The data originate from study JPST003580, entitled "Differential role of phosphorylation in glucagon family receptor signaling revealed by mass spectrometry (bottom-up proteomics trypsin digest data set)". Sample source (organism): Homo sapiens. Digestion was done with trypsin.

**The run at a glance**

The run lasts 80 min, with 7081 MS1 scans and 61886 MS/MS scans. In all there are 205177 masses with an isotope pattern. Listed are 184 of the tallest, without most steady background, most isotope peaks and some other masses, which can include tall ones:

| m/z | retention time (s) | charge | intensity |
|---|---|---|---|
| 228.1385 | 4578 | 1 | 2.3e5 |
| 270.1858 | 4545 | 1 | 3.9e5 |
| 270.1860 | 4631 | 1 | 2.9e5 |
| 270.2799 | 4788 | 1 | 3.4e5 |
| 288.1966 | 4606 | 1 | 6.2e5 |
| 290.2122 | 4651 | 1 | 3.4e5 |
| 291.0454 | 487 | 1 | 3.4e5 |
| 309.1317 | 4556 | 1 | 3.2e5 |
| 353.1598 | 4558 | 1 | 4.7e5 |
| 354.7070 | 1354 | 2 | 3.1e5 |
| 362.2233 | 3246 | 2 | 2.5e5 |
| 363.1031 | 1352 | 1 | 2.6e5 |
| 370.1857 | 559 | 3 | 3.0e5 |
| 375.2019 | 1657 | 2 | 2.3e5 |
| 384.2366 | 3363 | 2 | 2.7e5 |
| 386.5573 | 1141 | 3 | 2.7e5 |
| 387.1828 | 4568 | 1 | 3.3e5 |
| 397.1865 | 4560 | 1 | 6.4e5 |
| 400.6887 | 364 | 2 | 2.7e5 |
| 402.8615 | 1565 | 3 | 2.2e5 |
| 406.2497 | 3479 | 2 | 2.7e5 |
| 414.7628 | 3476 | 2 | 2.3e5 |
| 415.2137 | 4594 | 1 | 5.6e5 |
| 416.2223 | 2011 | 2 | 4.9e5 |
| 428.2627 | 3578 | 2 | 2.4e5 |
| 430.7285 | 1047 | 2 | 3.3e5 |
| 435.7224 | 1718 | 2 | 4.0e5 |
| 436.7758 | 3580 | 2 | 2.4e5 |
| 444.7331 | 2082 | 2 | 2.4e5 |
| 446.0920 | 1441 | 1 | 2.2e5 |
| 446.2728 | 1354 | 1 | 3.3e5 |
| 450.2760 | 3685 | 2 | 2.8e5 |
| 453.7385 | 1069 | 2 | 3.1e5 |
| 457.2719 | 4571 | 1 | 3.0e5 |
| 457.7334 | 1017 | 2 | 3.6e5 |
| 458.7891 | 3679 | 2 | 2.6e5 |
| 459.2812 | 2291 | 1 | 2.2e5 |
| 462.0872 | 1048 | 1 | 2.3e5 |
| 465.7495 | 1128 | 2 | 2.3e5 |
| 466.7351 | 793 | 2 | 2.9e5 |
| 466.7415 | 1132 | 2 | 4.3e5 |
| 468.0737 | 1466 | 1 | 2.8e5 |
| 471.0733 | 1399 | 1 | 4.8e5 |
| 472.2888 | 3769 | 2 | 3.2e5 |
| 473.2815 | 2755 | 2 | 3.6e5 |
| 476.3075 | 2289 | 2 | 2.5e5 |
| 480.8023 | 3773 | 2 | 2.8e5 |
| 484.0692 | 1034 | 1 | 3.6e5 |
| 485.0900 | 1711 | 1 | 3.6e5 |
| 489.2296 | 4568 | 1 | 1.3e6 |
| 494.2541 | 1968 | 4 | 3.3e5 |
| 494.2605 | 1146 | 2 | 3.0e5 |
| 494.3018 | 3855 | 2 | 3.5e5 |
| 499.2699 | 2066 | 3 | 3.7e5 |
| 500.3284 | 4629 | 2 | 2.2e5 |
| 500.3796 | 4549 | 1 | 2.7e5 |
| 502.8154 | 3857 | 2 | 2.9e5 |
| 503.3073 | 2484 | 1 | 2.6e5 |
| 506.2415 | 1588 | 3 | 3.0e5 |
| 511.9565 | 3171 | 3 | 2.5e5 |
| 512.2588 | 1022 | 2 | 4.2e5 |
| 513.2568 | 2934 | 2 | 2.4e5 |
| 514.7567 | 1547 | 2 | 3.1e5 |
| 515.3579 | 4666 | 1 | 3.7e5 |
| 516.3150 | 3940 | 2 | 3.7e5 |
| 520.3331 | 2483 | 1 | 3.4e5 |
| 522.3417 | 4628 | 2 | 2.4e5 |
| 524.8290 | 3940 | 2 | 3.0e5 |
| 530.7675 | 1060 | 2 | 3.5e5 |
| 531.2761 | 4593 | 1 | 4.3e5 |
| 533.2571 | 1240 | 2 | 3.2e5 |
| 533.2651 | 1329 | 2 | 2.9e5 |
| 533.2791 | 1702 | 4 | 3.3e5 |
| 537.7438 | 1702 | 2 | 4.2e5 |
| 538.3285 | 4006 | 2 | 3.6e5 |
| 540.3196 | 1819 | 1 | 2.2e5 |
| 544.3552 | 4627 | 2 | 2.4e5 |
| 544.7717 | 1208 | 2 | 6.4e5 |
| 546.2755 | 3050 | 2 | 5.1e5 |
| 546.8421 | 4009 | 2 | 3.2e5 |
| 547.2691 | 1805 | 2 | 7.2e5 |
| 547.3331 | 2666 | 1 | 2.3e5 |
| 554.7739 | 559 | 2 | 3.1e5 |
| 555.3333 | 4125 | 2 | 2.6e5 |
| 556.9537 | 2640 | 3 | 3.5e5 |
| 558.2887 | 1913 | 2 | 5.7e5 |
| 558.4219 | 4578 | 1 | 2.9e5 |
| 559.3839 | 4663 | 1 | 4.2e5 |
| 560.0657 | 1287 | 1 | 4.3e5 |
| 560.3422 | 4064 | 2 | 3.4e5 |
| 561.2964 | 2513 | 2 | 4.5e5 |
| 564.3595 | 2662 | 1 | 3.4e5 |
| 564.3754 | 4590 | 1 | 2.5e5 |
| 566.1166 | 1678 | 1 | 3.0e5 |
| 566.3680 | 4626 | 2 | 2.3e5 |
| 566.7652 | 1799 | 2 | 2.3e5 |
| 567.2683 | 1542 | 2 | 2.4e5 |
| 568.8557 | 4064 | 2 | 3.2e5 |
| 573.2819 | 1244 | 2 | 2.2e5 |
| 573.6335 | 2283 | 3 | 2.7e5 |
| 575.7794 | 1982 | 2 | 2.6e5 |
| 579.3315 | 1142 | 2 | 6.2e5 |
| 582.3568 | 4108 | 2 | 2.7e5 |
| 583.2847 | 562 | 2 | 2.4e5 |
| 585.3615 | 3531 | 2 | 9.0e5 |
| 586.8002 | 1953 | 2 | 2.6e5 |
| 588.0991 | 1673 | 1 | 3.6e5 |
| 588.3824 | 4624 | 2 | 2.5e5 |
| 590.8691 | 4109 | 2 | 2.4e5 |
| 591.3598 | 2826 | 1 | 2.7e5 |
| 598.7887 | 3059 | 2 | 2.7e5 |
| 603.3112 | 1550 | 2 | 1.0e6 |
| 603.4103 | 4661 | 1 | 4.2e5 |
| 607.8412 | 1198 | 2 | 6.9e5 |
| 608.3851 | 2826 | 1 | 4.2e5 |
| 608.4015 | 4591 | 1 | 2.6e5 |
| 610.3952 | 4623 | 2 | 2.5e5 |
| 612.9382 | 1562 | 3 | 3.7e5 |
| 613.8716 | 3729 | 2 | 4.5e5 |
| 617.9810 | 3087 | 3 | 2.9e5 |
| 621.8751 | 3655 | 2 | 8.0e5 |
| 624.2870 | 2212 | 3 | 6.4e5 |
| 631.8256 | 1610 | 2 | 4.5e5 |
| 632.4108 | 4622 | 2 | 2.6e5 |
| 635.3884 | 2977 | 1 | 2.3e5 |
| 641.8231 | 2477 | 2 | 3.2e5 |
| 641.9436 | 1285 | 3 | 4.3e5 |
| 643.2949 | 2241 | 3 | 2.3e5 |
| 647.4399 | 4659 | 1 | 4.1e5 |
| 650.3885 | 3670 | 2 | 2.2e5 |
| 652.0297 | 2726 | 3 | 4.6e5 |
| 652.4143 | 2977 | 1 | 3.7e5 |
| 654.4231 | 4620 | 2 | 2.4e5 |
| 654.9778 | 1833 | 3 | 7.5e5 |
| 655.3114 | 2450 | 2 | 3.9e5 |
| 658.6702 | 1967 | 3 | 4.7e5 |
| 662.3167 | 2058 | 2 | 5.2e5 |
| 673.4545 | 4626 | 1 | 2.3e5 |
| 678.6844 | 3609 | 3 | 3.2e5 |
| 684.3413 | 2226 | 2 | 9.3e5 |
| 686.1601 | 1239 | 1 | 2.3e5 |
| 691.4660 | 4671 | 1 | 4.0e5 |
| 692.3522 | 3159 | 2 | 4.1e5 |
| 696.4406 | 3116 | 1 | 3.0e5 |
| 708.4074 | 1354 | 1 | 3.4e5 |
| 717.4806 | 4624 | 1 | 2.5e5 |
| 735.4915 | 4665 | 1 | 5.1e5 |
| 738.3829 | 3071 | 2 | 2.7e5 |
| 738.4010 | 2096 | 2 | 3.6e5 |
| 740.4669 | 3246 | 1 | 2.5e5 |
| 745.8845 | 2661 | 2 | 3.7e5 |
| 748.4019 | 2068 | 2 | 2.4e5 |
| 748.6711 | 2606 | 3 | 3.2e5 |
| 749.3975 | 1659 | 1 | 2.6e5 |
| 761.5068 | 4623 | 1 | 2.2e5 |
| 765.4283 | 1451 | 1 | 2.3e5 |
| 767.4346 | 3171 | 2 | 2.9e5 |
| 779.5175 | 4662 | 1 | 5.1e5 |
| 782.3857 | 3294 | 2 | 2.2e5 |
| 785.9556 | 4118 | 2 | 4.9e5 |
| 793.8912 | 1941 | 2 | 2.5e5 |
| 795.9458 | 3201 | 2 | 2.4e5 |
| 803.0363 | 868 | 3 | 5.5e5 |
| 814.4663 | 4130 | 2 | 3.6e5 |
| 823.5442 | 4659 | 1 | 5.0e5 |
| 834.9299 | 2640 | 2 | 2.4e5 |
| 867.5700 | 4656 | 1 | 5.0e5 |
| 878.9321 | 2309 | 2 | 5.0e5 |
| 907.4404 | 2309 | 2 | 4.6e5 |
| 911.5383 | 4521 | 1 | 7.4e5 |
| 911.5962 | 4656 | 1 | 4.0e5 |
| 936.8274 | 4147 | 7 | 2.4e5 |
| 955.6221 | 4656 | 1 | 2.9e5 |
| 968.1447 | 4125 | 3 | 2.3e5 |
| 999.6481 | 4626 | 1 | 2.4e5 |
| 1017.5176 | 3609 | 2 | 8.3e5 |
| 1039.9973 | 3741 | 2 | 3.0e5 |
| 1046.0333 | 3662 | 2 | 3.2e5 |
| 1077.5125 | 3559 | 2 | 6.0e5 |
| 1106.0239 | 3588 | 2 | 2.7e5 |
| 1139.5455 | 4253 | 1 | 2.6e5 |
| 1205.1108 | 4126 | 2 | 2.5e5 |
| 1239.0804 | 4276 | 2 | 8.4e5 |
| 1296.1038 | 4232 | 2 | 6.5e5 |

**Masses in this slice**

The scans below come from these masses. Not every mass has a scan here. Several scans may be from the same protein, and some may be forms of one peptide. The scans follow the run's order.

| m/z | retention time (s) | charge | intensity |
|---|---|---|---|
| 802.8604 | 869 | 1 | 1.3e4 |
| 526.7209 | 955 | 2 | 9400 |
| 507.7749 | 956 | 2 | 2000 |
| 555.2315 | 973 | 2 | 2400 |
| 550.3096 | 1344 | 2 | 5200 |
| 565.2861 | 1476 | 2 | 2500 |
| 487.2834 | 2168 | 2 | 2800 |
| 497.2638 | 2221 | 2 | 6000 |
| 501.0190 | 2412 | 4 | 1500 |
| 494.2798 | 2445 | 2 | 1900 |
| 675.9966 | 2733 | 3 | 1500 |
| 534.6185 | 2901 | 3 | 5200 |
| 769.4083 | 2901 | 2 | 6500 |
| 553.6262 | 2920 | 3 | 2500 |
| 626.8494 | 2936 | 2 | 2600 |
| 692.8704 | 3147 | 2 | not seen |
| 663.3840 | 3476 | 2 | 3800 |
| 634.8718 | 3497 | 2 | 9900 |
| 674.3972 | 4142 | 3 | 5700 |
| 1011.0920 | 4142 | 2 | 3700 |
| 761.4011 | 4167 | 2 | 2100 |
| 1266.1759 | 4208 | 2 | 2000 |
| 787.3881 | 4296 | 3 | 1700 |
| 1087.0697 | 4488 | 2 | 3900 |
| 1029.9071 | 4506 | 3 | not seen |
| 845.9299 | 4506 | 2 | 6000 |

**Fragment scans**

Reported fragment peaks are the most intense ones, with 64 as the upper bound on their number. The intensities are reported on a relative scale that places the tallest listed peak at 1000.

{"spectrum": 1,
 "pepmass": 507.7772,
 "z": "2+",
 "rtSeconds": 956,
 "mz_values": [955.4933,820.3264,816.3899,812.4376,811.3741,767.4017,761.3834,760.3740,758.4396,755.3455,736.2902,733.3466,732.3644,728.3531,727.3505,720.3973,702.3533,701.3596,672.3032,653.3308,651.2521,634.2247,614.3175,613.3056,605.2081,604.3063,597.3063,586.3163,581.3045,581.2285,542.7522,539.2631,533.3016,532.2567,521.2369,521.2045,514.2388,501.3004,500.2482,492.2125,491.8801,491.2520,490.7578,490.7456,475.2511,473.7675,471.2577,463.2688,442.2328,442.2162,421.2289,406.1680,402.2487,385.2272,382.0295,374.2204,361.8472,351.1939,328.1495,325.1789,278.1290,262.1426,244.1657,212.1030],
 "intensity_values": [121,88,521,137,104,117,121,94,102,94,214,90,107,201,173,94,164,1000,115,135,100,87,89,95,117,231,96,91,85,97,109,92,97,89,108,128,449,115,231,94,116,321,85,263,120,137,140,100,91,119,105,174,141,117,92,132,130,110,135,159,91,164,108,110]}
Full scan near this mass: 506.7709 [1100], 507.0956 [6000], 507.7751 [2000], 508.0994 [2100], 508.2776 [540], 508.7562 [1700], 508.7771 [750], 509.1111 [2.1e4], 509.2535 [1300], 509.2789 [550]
Candidate: no reliable match

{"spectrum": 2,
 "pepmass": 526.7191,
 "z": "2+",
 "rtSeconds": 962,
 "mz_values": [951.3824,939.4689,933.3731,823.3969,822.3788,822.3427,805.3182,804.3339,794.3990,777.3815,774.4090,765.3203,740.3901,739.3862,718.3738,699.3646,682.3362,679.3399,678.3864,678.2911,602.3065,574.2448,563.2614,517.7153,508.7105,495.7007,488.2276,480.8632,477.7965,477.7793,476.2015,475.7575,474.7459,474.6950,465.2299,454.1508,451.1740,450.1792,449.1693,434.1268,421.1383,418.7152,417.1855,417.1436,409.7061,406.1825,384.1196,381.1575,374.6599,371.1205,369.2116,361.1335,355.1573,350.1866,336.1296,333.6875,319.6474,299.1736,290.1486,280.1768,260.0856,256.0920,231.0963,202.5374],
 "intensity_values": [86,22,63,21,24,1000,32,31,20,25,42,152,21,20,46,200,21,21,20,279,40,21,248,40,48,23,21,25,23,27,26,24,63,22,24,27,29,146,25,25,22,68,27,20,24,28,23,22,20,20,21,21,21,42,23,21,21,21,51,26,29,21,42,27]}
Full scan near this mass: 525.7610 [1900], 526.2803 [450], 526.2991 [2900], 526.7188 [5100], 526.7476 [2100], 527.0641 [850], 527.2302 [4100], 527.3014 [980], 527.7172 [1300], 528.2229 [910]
Candidate: TEGSDLC[Carbamidomethyl]DR
Confidence in the match: 99%
Protein: Dolichyl-diphosphooligosaccharide--protein glycosyltransferase subunit 1 (RPN1, P04843)
Assignments: {"b2": 231.0963, "y2": 290.1486, "y3": 450.1792, "y8 2+": 476.2015, "p-H2O 2+": 517.7153, "y4": 563.2614, "y5": 678.2911, "y6": 765.3203, "y7-H2O": 804.3339, "y7-NH3": 805.3182, "y7": 822.3427, "y8-H2O": 933.3731, "y8": 951.3824}

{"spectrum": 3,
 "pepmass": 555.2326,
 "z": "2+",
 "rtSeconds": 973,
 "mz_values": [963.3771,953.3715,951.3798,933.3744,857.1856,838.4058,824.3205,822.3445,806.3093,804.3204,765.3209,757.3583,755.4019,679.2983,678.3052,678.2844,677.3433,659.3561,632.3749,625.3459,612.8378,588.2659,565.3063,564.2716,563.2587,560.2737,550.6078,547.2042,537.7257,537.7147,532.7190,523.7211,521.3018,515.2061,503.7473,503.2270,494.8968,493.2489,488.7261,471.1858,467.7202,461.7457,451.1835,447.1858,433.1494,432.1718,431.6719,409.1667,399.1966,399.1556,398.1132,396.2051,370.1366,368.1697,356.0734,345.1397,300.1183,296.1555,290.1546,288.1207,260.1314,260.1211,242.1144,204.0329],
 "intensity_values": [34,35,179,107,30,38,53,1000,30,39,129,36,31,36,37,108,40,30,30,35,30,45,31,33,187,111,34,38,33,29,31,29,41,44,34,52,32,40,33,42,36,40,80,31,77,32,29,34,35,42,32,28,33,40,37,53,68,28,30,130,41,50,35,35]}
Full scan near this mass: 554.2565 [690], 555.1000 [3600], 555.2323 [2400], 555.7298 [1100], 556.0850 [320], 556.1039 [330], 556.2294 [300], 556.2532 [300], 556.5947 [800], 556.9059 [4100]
Against scan 2, this peptide measures about 57.03 Da heavier. Shared peaks include scan 2's y4, y5, y6, y7 and y8. Moved by the same mass: scan 2's b2 to 288.1207.
Candidate: [Carbamidomethyl]-TEGSDLC[Carbamidomethyl]DR
Confidence in the match: 80%
Next best: other (20%)
Protein: Dolichyl-diphosphooligosaccharide--protein glycosyltransferase subunit 1 (RPN1, P04843), if the peptide is right
Assignments: {"a2": 260.1211, "b2": 288.1207, "b3": 345.1397, "b4": 432.1718, "y3-NH3": 433.1494, "b5": 547.2042, "y4": 563.2587, "y5": 678.2844, "y6": 765.3209, "y7-H2O": 804.3204, "y7": 822.3445, "y8-H2O": 933.3744, "y8": 951.3798}

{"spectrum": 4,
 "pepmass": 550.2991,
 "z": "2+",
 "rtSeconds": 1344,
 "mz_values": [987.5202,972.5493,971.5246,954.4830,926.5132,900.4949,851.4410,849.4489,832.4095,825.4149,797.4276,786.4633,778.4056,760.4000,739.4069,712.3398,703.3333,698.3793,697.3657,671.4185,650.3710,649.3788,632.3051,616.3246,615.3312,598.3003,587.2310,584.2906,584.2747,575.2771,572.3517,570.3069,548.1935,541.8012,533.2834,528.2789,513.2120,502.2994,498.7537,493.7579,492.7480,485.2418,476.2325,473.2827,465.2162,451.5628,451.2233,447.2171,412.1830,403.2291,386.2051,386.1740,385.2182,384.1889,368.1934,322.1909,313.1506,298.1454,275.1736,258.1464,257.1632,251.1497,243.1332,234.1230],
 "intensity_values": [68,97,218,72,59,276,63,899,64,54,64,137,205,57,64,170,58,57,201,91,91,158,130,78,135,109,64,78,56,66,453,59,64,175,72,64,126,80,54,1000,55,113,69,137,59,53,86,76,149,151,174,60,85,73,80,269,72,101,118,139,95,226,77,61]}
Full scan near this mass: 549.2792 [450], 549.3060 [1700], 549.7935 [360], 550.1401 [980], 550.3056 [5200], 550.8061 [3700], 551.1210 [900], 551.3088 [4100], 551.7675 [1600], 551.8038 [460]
Candidate: IHAEFVQQK
Confidence in the match: 99%
Protein: E3 ubiquitin-protein ligase TRIM21 (TRIM21, P19474)
Assignments: {"b2": 251.1497, "y2-H2O": 257.1632, "y2-NH3": 258.1464, "y2": 275.1736, "b3": 322.1909, "y3-H2O": 385.2182, "y3-NH3": 386.2051, "y3": 403.2291, "b4": 451.2233, "y8-NH3 2+": 485.2418, "y8 2+": 493.7579, "y4": 502.2994, "a5": 570.3069, "b5": 598.3003, "y5": 649.3788, "b6": 697.3657, "y6-H2O": 760.4000, "y6": 778.4056, "a7": 797.4276, "b7": 825.4149, "y7-NH3": 832.4095, "y7": 849.4489}
Another precursor seems to contribute: KADNVVNIAR/2 at m/z 550.31, with y4 473.2827, b5 528.2789, y5 572.3517, y6 671.4185, y8 900.4949, y9 971.5246

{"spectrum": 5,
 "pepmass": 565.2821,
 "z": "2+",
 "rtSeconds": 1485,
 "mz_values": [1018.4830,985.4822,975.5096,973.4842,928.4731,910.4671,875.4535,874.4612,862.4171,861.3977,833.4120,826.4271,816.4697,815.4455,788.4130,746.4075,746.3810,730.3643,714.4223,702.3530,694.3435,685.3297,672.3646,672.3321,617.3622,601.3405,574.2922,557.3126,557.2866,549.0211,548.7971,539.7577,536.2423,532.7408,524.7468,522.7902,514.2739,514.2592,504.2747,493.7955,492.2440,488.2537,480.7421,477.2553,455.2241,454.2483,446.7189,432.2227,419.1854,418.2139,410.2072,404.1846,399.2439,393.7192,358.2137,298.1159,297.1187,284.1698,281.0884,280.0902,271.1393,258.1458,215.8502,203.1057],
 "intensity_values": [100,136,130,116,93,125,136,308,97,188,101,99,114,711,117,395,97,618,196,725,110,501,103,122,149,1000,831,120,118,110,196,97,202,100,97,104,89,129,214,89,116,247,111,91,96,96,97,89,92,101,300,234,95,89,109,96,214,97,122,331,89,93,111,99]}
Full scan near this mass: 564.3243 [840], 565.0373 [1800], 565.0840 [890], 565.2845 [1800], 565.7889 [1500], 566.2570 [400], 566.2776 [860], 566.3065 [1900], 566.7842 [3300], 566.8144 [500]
Candidate: [Carbamidomethyl]-EQLQGLNDR
Confidence in the match: 30%
Next best: E[Carbamidomethyl]QLQGLNDR (25%); other (45%)
The fragments leave the site open.
Protein: Alpha-internexin (INA, Q16352) (or a close relative), if the peptide is right
Assignments for the leading candidate: {"b2-H2O": 297.1187, "y3": 404.1846, "b3-H2O": 410.2072, "y5": 574.2922, "y6-NH3": 685.3297, "y6": 702.3530, "y7": 815.4455}

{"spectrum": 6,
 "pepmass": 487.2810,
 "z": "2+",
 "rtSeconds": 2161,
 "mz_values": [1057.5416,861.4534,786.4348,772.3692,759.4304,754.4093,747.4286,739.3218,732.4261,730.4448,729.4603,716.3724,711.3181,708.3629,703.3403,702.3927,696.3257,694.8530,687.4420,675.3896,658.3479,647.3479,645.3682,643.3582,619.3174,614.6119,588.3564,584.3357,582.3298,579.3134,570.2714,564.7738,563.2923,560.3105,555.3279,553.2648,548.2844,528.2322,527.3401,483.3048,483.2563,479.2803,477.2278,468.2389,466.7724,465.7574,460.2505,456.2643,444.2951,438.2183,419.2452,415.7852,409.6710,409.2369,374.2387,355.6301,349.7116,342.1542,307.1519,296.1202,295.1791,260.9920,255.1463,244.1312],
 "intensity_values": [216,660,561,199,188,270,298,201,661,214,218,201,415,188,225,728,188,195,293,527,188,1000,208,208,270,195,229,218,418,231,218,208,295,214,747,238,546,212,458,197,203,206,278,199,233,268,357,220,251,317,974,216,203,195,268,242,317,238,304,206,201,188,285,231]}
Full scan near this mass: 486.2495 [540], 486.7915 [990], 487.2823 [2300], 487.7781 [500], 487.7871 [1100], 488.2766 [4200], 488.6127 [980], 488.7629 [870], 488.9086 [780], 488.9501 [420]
Candidate: [Carbamidomethyl]-LRVEFPR
Confidence in the match: 60%
Next best: other (40%)
Protein: Serine/arginine-rich splicing factor 1 (SRSF1, Q07955) (or a close relative), if the peptide is right
Assignments: {"y2-NH3": 255.1463, "y3": 419.2452, "y4": 548.2844, "b4": 555.3279, "y5": 647.3479, "b5": 702.3927, "y6-NH3": 786.4348}

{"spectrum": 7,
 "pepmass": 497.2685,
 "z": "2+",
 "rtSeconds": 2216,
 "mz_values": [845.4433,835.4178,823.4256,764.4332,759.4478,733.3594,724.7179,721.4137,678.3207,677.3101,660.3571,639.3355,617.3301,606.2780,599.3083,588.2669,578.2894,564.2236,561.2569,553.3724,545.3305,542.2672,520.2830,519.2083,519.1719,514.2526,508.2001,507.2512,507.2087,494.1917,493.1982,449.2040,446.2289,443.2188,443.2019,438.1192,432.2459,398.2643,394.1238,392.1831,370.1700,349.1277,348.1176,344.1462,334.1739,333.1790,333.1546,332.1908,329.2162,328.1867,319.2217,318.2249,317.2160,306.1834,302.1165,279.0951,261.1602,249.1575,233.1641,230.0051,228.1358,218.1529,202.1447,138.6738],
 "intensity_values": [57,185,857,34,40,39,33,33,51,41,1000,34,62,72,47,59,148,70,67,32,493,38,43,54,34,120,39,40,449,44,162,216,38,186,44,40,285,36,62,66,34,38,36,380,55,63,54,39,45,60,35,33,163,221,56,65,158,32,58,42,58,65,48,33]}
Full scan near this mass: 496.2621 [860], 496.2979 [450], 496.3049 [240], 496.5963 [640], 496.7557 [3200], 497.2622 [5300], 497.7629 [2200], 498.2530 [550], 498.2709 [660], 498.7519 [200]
Candidate: no reliable match

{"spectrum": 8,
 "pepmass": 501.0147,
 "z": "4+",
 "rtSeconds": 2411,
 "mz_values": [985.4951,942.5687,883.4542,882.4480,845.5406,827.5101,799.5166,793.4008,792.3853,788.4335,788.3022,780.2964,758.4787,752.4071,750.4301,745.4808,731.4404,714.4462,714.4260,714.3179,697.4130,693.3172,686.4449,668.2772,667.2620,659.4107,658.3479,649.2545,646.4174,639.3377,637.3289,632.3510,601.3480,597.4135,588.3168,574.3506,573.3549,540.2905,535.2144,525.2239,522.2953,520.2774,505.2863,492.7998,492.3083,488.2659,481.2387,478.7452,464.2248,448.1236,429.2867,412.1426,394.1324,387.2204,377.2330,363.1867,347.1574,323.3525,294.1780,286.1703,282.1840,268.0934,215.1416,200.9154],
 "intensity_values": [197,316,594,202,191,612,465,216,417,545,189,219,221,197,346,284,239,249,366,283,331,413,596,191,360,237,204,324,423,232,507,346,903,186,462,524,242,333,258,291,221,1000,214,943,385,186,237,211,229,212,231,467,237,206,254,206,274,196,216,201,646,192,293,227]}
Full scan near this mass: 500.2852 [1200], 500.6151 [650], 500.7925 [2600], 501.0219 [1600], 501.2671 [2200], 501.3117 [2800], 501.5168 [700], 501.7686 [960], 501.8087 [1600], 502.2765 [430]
Candidate: LC[Carbamidomethyl]NHPALVLTPQHPEFK
Confidence in the match: 90%
Protein: TATA-binding protein-associated factor 172 (BTAF1, O14981)
Assignments: {"y2": 294.1780, "b6 2+": 347.1574, "y4": 520.2774, "b4": 525.2239, "b6": 693.3172, "y7": 882.4480}

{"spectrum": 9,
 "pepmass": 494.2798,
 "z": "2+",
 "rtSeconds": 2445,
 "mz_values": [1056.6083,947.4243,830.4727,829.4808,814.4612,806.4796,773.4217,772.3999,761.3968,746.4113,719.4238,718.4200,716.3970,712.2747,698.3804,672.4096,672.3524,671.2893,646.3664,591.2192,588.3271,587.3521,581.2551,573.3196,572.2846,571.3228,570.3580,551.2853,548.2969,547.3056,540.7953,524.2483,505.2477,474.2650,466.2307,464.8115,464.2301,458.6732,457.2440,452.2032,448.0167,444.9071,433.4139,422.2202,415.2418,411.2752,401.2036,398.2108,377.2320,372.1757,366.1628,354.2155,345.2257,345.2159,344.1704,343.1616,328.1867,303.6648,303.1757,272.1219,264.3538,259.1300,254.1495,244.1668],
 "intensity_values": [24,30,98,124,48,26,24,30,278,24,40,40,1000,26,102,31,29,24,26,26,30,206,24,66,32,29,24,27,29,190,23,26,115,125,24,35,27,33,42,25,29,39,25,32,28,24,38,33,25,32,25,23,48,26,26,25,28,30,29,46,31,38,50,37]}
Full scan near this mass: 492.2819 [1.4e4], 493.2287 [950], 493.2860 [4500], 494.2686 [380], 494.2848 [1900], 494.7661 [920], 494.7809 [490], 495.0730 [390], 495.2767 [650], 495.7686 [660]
Candidate: [Carbamidomethyl]-TIEIEGLR
Confidence in the match: 90%
Protein: Alpha-internexin (INA, Q16352)
Assignments: {"a2": 244.1668, "b2-H2O": 254.1495, "y3": 345.2257, "int EIE": 372.1757, "b3": 401.2036, "y7 2+": 415.2418, "y4-NH3": 457.2440, "y4": 474.2650, "y5": 587.3521, "y6-H2O": 698.3804, "y6": 716.3970, "y7": 829.4808}

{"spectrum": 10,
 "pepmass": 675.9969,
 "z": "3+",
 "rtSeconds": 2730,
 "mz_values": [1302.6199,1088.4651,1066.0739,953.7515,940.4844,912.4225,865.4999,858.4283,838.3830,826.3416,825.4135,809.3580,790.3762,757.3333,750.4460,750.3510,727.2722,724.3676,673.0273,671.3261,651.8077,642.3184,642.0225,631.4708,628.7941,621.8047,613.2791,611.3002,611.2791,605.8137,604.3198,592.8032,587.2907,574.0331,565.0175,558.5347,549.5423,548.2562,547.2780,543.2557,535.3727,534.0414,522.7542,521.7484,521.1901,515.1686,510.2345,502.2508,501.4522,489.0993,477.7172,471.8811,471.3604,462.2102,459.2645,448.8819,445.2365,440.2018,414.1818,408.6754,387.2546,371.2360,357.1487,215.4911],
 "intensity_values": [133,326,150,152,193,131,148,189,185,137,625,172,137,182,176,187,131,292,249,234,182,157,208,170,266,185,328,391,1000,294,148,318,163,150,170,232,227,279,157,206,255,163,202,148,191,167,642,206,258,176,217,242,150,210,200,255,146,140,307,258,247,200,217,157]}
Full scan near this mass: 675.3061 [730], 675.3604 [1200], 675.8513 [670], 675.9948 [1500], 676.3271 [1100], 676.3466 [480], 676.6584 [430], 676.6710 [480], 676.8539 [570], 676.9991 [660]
Candidate: VHYENNSPFLTITSM[Oxidation]TR
Confidence in the match: 90%
Protein: Dolichyl-diphosphooligosaccharide--protein glycosyltransferase subunit 1 (RPN1, P04843)
Assignments: {"b8-H2O 2+": 462.2102, "y4": 510.2345, "y5": 611.2791, "b11 2+": 651.8077, "y6": 724.3676, "b13-NH3 2+": 750.3510, "b6": 757.3333, "y7": 825.4135, "b7-H2O": 826.3416, "b9": 1088.4651, "b11": 1302.6199}

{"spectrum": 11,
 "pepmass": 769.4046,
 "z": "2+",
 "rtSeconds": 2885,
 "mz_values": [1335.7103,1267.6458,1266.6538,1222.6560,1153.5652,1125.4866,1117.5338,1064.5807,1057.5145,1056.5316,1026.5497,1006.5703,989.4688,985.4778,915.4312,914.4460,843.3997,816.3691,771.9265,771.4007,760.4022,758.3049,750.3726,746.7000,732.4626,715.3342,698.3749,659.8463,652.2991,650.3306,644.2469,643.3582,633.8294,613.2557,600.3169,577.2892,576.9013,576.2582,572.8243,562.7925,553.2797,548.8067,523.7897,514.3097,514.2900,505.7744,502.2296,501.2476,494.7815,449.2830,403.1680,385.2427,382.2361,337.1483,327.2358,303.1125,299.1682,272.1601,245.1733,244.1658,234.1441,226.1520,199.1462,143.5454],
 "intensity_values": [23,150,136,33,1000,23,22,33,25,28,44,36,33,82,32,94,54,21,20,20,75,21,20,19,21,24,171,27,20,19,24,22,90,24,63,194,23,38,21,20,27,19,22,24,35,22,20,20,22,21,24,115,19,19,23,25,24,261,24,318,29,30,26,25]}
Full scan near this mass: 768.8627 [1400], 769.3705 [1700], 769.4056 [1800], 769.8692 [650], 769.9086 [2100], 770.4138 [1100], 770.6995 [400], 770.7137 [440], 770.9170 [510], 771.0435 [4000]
Candidate: [Carbamidomethyl]-TILPAAAQDVYYR
Confidence in the match: 65%
Next best: other (35%)
Protein: Dolichyl-diphosphooligosaccharide--protein glycosyltransferase subunit 1 (RPN1, P04843), if the peptide is right
Assignments: {"a2": 244.1658, "b2": 272.1601, "b3": 385.2427, "y3": 501.2476, "y10 2+": 577.2892, "y4": 600.3169, "y11 2+": 633.8294, "y5": 715.3342, "p-H2O 2+": 760.4022, "y6": 843.3997, "y7": 914.4460, "y8": 985.4778, "y9": 1056.5316, "y10": 1153.5652, "y11": 1266.6538}

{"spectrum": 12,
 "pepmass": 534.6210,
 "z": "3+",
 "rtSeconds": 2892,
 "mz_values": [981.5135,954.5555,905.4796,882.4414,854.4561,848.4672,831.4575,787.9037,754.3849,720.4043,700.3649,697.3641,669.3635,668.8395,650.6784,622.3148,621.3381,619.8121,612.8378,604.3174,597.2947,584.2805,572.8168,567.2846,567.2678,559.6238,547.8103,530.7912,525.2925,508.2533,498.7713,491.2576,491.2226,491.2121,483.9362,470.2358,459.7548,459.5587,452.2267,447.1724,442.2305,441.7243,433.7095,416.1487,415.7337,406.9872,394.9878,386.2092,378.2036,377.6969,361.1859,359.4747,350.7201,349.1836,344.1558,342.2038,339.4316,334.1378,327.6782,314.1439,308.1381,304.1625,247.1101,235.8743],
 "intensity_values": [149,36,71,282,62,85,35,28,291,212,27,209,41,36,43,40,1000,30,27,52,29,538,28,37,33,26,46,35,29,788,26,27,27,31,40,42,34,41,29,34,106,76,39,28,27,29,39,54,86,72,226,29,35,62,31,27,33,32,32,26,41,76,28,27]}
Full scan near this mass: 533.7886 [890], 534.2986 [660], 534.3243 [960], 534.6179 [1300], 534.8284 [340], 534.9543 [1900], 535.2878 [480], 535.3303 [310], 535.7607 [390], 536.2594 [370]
Candidate: RPSENLGQVLFGER
Confidence in the match: 99%
Protein: Transmembrane 9 superfamily member 2 (TM9SF2, Q99805)
Assignments: {"y2": 304.1625, "int FGE": 334.1378, "y3-NH3": 344.1558, "b6 2+": 349.1836, "y3": 361.1859, "b7 2+": 377.6969, "y7-H2O 2+": 415.7337, "b8 2+": 441.7243, "b4-H2O": 452.2267, "b4": 470.2358, "y4-NH3": 491.2226, "b9 2+": 491.2576, "y4": 508.2533, "b10 2+": 547.8103, "b5": 584.2805, "y5-NH3": 604.3174, "y5": 621.3381, "b6": 697.3641, "y6": 720.4043, "b7": 754.3849, "y7": 848.4672, "b8": 882.4414, "y8": 905.4796, "b9": 981.5135}

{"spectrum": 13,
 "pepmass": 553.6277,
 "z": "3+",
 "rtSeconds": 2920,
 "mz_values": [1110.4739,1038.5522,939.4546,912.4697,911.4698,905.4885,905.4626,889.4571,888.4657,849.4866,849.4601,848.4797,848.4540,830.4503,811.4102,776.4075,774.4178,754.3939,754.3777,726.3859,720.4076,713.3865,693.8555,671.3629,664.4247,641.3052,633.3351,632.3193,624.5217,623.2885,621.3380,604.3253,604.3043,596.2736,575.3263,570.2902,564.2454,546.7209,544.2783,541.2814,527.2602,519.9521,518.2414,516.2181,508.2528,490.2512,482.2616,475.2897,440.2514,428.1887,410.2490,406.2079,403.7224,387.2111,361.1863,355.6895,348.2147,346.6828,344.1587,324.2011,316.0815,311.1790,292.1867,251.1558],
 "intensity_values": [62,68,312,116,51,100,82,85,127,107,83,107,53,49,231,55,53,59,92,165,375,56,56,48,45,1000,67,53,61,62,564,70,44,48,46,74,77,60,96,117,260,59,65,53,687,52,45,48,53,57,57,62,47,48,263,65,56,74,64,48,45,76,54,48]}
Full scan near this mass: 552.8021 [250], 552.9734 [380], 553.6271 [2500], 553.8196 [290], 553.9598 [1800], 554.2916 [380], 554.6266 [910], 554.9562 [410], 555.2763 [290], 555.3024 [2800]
Compared with scan 12, the neutral mass is about 57.02 Da heavier. The peaks in common include that scan's y3, y4, y5, y6, y7 and y8. Shifted by that mass, divided by the ion's charge: scan 12's b4 to 527.2602, b5 to 641.3052, b6 to 754.3777, b7 to 811.4102, b7 2+ to 406.2079.
Candidate: [Carbamidomethyl]-RPSENLGQVLFGER
Confidence in the match: 60%
Next best: RPSE[Carbamidomethyl]NLGQVLFGER (5%); other (35%)
The fragments leave the site open.
Protein: Transmembrane 9 superfamily member 2 (TM9SF2, Q99805), if the peptide is right
Assignments for the leading candidate: {"b2": 311.1790, "y3-NH3": 344.1587, "y3": 361.1863, "b7 2+": 406.2079, "y4": 508.2528, "b4": 527.2602, "y5-NH3": 604.3043, "y5": 621.3380, "b5-H2O": 623.2885, "b5": 641.3052, "y6": 720.4076, "b6": 754.3777, "b7": 811.4102, "y7-H2O": 830.4503, "y7": 848.4540, "y8-NH3": 888.4657, "y8": 905.4885, "a8": 911.4698, "b8": 939.4546, "b9": 1038.5522}

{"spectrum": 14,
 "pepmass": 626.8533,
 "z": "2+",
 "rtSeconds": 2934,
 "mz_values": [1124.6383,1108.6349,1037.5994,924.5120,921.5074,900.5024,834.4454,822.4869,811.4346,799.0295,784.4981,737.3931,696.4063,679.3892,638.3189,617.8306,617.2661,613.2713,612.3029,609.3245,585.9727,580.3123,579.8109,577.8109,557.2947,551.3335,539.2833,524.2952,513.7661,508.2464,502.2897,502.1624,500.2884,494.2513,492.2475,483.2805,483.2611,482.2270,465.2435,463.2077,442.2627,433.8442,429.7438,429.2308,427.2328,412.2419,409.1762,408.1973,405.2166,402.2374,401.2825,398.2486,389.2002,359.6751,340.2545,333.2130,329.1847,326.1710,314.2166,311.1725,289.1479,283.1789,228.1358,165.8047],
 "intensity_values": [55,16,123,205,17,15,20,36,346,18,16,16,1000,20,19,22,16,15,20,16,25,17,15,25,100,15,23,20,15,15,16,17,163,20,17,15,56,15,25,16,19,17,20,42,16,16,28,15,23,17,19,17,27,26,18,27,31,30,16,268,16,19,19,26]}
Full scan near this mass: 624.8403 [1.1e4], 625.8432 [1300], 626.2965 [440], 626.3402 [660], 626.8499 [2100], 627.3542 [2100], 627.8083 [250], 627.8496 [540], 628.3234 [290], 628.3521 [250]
Candidate: [Carbamidomethyl]-ASLLDPVPEVR
Confidence in the match: 80%
Next best: other (20%)
Protein: Stalled ribosome sensor GCN1 (GCN1, Q92616), if the peptide is right
Assignments: {"b3-H2O": 311.1725, "int LDP": 326.1710, "b3": 329.1847, "b4": 442.2627, "y4-NH3": 483.2611, "y4": 500.2884, "b5-H2O": 539.2833, "b5": 557.2947, "y6-NH3": 679.3892, "y6": 696.4063, "y7": 811.4346, "y8": 924.5120, "y9": 1037.5994, "y10": 1124.6383}

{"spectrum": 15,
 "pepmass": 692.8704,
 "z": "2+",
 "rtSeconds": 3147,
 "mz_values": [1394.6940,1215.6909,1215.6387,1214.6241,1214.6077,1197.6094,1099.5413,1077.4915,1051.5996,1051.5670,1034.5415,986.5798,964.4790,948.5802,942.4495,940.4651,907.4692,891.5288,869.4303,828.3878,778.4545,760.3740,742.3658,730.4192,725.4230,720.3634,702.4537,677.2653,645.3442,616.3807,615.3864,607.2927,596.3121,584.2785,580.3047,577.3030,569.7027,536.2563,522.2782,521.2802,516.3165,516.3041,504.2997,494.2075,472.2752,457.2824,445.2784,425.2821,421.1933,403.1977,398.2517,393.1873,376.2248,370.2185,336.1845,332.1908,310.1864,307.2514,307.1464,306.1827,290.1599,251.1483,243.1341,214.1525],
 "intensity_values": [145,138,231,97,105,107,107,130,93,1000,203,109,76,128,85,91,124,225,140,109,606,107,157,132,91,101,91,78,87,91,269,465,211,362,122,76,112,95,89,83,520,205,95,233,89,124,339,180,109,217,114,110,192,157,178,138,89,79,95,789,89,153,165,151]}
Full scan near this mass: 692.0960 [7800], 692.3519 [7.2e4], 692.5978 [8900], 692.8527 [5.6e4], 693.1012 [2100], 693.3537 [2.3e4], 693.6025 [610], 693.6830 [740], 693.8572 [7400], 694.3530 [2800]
Candidate: [Carbamidomethyl]-LYC[Carbamidomethyl]IYVAIGQK
Confidence in the match: 90%
Protein: ATP synthase F(1) complex subunit alpha, mitochondrial (ATP5F1A, P25705)
Assignments: {"a2": 306.1827, "y3": 332.1908, "int IYV": 376.2248, "y4": 445.2784, "b3": 494.2075, "y5": 516.3165, "int C[Carbamidomethyl]IYV": 536.2563, "b4": 607.2927, "y6": 615.3864, "y7": 778.4545, "b6": 869.4303, "y8": 891.5288, "b7": 940.4651, "y9-NH3": 1034.5415, "y9": 1051.5670, "y10-NH3": 1197.6094, "y10": 1214.6241}

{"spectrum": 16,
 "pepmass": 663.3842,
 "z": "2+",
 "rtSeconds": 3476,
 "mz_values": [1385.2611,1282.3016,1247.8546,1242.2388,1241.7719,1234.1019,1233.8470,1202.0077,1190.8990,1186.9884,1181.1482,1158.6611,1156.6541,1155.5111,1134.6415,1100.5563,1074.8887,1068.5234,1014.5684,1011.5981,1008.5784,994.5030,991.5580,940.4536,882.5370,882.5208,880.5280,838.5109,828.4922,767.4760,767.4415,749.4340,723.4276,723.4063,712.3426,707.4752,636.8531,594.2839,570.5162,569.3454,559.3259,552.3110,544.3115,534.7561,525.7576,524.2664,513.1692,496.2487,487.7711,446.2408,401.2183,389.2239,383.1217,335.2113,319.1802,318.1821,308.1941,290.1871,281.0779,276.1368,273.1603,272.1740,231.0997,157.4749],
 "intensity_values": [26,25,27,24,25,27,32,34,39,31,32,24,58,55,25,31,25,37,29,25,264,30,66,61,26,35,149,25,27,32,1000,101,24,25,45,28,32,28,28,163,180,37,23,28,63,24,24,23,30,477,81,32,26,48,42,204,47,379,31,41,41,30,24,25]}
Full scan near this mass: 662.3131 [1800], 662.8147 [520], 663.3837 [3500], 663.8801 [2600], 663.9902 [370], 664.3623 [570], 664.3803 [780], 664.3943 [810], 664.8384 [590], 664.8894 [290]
Candidate: [Carbamidomethyl]-LFQLPTPPLSR
Confidence in the match: 40%
Next best: other (60%)
Protein: Choline/ethanolaminephosphotransferase 1 (CEPT1, Q9Y6K0), if the peptide is right
Assignments: {"int FQ": 276.1368, "a2": 290.1871, "b2": 318.1821, "b3": 446.2408, "y5-NH3": 552.3110, "b4": 559.3259, "y5": 569.3454, "y7-H2O": 749.4340, "y7": 767.4415, "y8": 880.5280, "y9-NH3": 991.5580, "y9": 1008.5784}

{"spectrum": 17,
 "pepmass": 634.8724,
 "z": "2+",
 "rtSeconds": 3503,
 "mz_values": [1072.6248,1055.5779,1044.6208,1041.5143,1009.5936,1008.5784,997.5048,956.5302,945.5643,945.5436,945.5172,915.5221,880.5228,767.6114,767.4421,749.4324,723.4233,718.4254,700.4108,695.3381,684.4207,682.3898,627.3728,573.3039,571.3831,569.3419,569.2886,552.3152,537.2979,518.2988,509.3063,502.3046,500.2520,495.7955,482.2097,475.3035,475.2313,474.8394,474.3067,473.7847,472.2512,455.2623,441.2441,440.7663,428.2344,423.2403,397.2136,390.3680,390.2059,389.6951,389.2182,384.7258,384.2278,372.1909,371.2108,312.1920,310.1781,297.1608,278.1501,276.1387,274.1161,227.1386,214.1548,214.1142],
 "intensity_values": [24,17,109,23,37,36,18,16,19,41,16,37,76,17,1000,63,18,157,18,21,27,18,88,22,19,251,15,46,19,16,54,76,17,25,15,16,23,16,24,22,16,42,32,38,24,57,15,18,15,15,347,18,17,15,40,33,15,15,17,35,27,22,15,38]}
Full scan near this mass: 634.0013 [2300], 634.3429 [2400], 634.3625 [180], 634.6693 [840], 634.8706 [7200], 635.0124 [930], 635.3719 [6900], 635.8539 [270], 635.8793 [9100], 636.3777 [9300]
Candidate: LFQLPTPPLSR
Confidence in the match: 90%
Protein: Choline/ethanolaminephosphotransferase 1 (CEPT1, Q9Y6K0)
Assignments: {"int LPT": 312.1920, "b3-H2O": 371.2108, "b3-NH3": 372.1909, "y7 2+": 384.2278, "b3": 389.2182, "y8 2+": 440.7663, "y4-NH3": 455.2623, "a4": 474.3067, "y9-H2O 2+": 495.7955, "b4": 502.3046, "y5-NH3": 552.3152, "y5": 569.3419, "b6-H2O": 682.3898, "b6": 700.4108, "y7-H2O": 749.4324, "y7": 767.4421, "y8": 880.5228, "y9": 1008.5784}

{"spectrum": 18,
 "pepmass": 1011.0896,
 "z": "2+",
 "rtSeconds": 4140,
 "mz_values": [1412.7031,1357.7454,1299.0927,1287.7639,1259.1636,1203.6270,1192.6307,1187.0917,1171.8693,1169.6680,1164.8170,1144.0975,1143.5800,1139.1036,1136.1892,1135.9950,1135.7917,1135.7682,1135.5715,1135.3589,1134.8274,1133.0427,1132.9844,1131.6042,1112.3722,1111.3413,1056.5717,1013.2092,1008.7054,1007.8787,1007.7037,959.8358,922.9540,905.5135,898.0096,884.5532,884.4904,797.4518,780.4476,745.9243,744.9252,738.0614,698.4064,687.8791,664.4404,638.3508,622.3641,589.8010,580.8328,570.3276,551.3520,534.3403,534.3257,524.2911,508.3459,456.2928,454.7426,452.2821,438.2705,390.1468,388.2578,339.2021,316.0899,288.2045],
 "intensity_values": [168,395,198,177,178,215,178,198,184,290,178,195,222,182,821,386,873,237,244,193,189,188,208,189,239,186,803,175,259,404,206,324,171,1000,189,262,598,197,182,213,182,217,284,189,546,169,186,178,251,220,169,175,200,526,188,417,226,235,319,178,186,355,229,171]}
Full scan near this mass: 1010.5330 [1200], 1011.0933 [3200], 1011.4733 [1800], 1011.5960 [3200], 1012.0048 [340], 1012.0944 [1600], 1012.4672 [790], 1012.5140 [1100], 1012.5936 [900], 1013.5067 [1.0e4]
Candidate: VLPQLISTITASVQNPALR
Confidence in the match: 99%
Protein: Stalled ribosome sensor GCN1 (GCN1, Q92616)
Assignments: {"y2": 288.2045, "int LPQ": 339.2021, "b4": 438.2705, "y4": 456.2928, "b5-NH3": 534.3257, "b5": 551.3520, "y5": 570.3276, "b6": 664.4404, "y6": 698.4064, "y7-NH3": 780.4476, "y7": 797.4518, "y8": 884.4904, "y10": 1056.5717, "y11": 1169.6680, "y13": 1357.7454}

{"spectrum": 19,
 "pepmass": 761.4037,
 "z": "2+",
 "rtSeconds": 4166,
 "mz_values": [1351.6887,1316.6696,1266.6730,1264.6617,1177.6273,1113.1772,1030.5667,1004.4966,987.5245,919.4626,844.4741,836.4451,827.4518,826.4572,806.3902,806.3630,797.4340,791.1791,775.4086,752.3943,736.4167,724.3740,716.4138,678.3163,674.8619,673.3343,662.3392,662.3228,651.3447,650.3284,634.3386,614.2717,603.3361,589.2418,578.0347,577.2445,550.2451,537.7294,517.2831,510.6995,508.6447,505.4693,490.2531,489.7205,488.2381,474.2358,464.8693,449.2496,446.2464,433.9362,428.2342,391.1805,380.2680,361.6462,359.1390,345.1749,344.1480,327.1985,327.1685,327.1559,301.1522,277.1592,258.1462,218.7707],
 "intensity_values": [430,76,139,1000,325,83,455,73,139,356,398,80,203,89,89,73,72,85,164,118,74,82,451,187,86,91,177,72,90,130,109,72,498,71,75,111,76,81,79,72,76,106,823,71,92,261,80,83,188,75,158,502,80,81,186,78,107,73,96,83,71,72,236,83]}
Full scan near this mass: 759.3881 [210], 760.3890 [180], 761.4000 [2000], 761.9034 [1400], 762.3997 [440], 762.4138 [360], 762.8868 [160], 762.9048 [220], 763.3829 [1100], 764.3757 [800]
Candidate: [Carbamidomethyl]-LSSFWQLIVDEK
Confidence in the match: 85%
Next best: other (15%)
Protein: Stalled ribosome sensor GCN1 (GCN1, Q92616)
Assignments: {"b2": 258.1462, "b3-H2O": 327.1685, "int VDE": 344.1480, "b3": 345.1749, "y3": 391.1805, "b4-H2O": 474.2358, "y4": 490.2531, "y5": 603.3361, "a5": 650.3284, "b5": 678.3163, "y6": 716.4138, "p-H2O 2+": 752.3943, "b6": 806.3902, "y7-H2O": 826.4572, "y7-NH3": 827.4518, "y7": 844.4741, "b7": 919.4626, "y8": 1030.5667, "y9": 1177.6273, "y10": 1264.6617, "y11": 1351.6887}

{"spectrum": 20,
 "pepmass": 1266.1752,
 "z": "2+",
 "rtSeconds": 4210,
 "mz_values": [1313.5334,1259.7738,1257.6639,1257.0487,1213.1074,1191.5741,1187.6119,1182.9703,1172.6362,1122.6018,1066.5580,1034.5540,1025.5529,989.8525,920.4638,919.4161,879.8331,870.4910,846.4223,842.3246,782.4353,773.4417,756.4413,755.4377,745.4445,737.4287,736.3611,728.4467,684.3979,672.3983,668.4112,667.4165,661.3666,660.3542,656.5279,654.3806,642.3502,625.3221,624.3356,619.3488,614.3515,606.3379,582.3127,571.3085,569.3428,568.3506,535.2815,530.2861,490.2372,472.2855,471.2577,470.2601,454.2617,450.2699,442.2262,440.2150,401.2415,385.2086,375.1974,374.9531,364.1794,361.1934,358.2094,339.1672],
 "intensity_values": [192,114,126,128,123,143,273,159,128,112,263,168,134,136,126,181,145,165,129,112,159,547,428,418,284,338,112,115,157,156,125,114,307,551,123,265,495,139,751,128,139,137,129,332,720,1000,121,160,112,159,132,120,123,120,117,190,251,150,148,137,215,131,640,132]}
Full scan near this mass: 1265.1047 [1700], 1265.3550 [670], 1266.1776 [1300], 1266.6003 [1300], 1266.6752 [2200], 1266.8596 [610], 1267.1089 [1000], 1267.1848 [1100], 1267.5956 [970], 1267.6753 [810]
Candidate: TSVLSTALPYFDLVNQDVPIPNK
Confidence in the match: 90%
Protein: DBH-like monooxygenase protein 1 (MOXD1, Q6UVY6)
Assignments: {"y3": 358.2094, "b4": 401.2415, "int QDVP": 440.2150, "y4-NH3": 454.2617, "b5-H2O": 470.2601, "y5": 568.3506, "b6-H2O": 571.3085, "b7-H2O": 642.3502, "b7": 660.3542, "y6": 667.4165, "a8": 745.4445, "b8-H2O": 755.4377, "b8": 773.4417, "y7": 782.4353, "b9": 870.4910, "y20 2+": 1122.6018, "p-NH3 2+": 1257.6639}

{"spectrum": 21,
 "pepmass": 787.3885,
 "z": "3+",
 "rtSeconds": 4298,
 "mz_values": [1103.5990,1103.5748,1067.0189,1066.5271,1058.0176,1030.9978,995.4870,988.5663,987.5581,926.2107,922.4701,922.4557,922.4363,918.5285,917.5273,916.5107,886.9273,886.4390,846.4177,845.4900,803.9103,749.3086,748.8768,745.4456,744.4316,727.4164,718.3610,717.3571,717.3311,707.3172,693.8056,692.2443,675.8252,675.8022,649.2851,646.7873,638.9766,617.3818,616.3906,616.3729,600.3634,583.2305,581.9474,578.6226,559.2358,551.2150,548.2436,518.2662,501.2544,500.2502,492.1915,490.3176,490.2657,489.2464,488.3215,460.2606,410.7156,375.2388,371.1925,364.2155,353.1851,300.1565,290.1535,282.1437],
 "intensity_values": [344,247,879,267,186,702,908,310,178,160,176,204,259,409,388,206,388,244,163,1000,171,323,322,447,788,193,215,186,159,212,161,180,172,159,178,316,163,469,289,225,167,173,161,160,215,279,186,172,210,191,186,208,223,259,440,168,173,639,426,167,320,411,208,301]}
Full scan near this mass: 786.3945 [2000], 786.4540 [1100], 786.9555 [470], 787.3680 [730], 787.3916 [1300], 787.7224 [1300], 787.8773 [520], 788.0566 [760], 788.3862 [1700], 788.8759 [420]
Candidate: EVAAFAQFGSDLDAATQQLLSR plus a sodium ion in place of a proton (+21.982 Da), site not determined
Confidence in the match: 90%
Protein: ATP synthase F(1) complex subunit alpha, mitochondrial (ATP5F1A, P25705)
Assignments: {"b3-H2O": 282.1437, "b3": 300.1565, "b4-H2O": 353.1851, "y6-NH3 2+": 364.2155, "b4": 371.1925, "y3": 375.2388, "y4": 488.3215, "a5": 490.2657, "b5-H2O": 500.2502, "b5": 518.2662, "y5": 616.3729, "b7": 717.3571, "y6-NH3": 727.4164, "y6": 744.4316, "y14 2+": 748.8768, "y7": 845.4900, "b8-H2O": 846.4177, "y16 2+": 886.4390, "y8": 916.5107, "y9": 987.5581, "y18 2+": 995.4870, "y19 2+": 1030.9978, "y20-NH3 2+": 1058.0176, "y20 2+": 1066.5271}

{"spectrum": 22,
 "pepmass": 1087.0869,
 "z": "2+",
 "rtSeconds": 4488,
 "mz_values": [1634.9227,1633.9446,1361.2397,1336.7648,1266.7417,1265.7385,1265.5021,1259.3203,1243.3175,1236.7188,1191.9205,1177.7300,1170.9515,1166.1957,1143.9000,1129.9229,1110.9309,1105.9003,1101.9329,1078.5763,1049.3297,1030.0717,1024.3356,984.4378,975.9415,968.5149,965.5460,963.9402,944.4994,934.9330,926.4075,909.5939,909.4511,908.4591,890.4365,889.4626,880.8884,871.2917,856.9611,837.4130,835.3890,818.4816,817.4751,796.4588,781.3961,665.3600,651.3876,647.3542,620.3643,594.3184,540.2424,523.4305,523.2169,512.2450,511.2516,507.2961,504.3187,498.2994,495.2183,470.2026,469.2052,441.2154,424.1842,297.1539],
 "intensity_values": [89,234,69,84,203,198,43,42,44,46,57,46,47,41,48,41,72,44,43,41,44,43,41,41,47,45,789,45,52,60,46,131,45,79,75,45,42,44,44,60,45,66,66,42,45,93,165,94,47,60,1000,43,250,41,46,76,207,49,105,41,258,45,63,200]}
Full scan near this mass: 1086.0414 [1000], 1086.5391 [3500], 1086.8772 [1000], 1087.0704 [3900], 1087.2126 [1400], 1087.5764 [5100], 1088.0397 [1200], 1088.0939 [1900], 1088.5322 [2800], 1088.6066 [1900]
Candidate: [Carbamidomethyl]-GEPGAAPLSAPAFSLVFPFLK
Confidence in the match: 40%
Next best: other (60%)
Protein: Stalled ribosome sensor GCN1 (GCN1, Q92616), if the peptide is right
Assignments: {"int PGAA": 297.1539, "b5": 469.2052, "y4": 504.3187, "int PGAAPL": 507.2961, "a6": 512.2450, "b6": 540.2424, "y5": 651.3876, "y15 2+": 817.4751, "b9": 837.4130, "b10-H2O": 890.4365, "b10": 908.4591, "y19 2+": 965.5460, "y20 2+": 1030.0717, "p-NH3 2+": 1078.5763, "y11": 1265.7385, "y11 isotope": 1266.7417, "y12": 1336.7648, "y15": 1633.9446}

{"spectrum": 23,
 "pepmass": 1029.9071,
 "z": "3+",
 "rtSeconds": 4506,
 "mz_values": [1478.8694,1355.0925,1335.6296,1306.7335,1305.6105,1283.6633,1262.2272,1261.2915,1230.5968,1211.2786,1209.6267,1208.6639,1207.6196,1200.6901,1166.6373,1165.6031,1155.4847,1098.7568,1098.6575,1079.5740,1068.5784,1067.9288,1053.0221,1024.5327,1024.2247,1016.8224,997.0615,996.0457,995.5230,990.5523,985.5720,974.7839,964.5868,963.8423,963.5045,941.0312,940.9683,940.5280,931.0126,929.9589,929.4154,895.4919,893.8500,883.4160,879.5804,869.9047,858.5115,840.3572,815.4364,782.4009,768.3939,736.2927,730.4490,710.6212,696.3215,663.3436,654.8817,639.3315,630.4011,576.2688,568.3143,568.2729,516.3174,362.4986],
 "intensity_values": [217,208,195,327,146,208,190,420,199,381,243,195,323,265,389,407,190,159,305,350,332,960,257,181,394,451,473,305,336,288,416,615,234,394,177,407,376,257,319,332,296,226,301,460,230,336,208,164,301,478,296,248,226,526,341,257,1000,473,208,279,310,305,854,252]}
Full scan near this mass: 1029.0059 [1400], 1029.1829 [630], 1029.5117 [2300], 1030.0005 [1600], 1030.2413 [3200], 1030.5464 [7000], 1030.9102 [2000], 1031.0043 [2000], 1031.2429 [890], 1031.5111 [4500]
Candidate: LTHESLTALEIPNDLLQTIQDLILDLR
Confidence in the match: 90%
Protein: Exocyst complex component 2 (EXOC2, Q96KP1)
Assignments: {"y4": 516.3174, "b5": 568.2729, "b6-H2O": 663.3436, "b7": 782.4009, "b15-H2O 2+": 815.4364, "y16 2+": 940.5280, "y16 2+ isotope": 941.0312, "y8": 985.5720, "b18 2+": 995.5230, "y17 2+": 997.0615, "p-NH3 3+": 1024.2247, "y9": 1098.6575, "b11": 1208.6639}

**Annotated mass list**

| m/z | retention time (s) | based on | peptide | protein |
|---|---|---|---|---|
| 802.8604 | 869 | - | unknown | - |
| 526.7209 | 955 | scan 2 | TEGSDLC[Carbamidomethyl]DR | RPN1 |
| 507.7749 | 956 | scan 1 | unknown | - |
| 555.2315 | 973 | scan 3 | [Carbamidomethyl]-TEGSDLC[Carbamidomethyl]DR (uncertain) | RPN1, if the peptide is right |
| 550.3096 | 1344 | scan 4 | IHAEFVQQK | TRIM21 |
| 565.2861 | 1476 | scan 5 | [Carbamidomethyl]-EQLQGLNDR (only a guess) | INA (or a close relative), if the peptide is right |
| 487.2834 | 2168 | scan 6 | [Carbamidomethyl]-LRVEFPR (uncertain) | SRSF1 (or a close relative), if the peptide is right |
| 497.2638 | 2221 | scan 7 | unknown | - |
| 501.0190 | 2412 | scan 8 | LC[Carbamidomethyl]NHPALVLTPQHPEFK | BTAF1 |
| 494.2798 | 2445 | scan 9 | [Carbamidomethyl]-TIEIEGLR | INA |
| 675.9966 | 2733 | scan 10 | VHYENNSPFLTITSM[Oxidation]TR | RPN1 |
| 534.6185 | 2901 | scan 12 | RPSENLGQVLFGER | TM9SF2 |
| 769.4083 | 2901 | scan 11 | [Carbamidomethyl]-TILPAAAQDVYYR (uncertain) | RPN1, if the peptide is right |
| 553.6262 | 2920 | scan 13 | [Carbamidomethyl]-RPSENLGQVLFGER (uncertain) | TM9SF2, if the peptide is right |
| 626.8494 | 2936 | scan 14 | [Carbamidomethyl]-ASLLDPVPEVR (uncertain) | GCN1, if the peptide is right |
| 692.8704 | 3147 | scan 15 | [Carbamidomethyl]-LYC[Carbamidomethyl]IYVAIGQK | ATP5F1A |
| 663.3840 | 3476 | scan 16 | [Carbamidomethyl]-LFQLPTPPLSR (only a guess) | CEPT1, if the peptide is right |
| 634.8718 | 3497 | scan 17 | LFQLPTPPLSR | CEPT1 |
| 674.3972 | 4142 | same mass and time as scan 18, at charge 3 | VLPQLISTITASVQNPALR | GCN1 |
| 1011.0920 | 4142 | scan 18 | VLPQLISTITASVQNPALR | GCN1 |
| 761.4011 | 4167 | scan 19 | [Carbamidomethyl]-LSSFWQLIVDEK | GCN1 |
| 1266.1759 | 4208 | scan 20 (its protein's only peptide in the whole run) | TSVLSTALPYFDLVNQDVPIPNK | MOXD1 (rests on one peptide) |
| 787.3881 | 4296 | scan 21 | EVAAFAQFGSDLDAATQQLLSR plus a sodium ion in place of a proton (+21.982 Da), site not determined | ATP5F1A |
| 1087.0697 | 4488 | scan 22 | [Carbamidomethyl]-GEPGAAPLSAPAFSLVFPFLK (only a guess) | GCN1, if the peptide is right |
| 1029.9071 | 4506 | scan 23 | LTHESLTALEIPNDLLQTIQDLILDLR | EXOC2 |
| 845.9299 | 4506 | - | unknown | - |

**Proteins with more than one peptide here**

- Scans 2 and 10: 2 peptides of Dolichyl-diphosphooligosaccharide--protein glycosyltransferase subunit 1 (RPN1, P04843). These scans cover residues 216-232 and 539-547 of its 607 residues. Scans 3 and 11 may belong here too.
- Scans 15 and 21: 2 peptides of ATP synthase F(1) complex subunit alpha, mitochondrial (ATP5F1A, P25705). These scans cover residues 242-252 and 442-463 of its 553 residues.
- Scans 18 and 19: 2 peptides of Stalled ribosome sensor GCN1 (GCN1, Q92616). These scans cover residues 510-521 and 738-756 of its 2671 residues. Scans 14 and 22 may belong here too.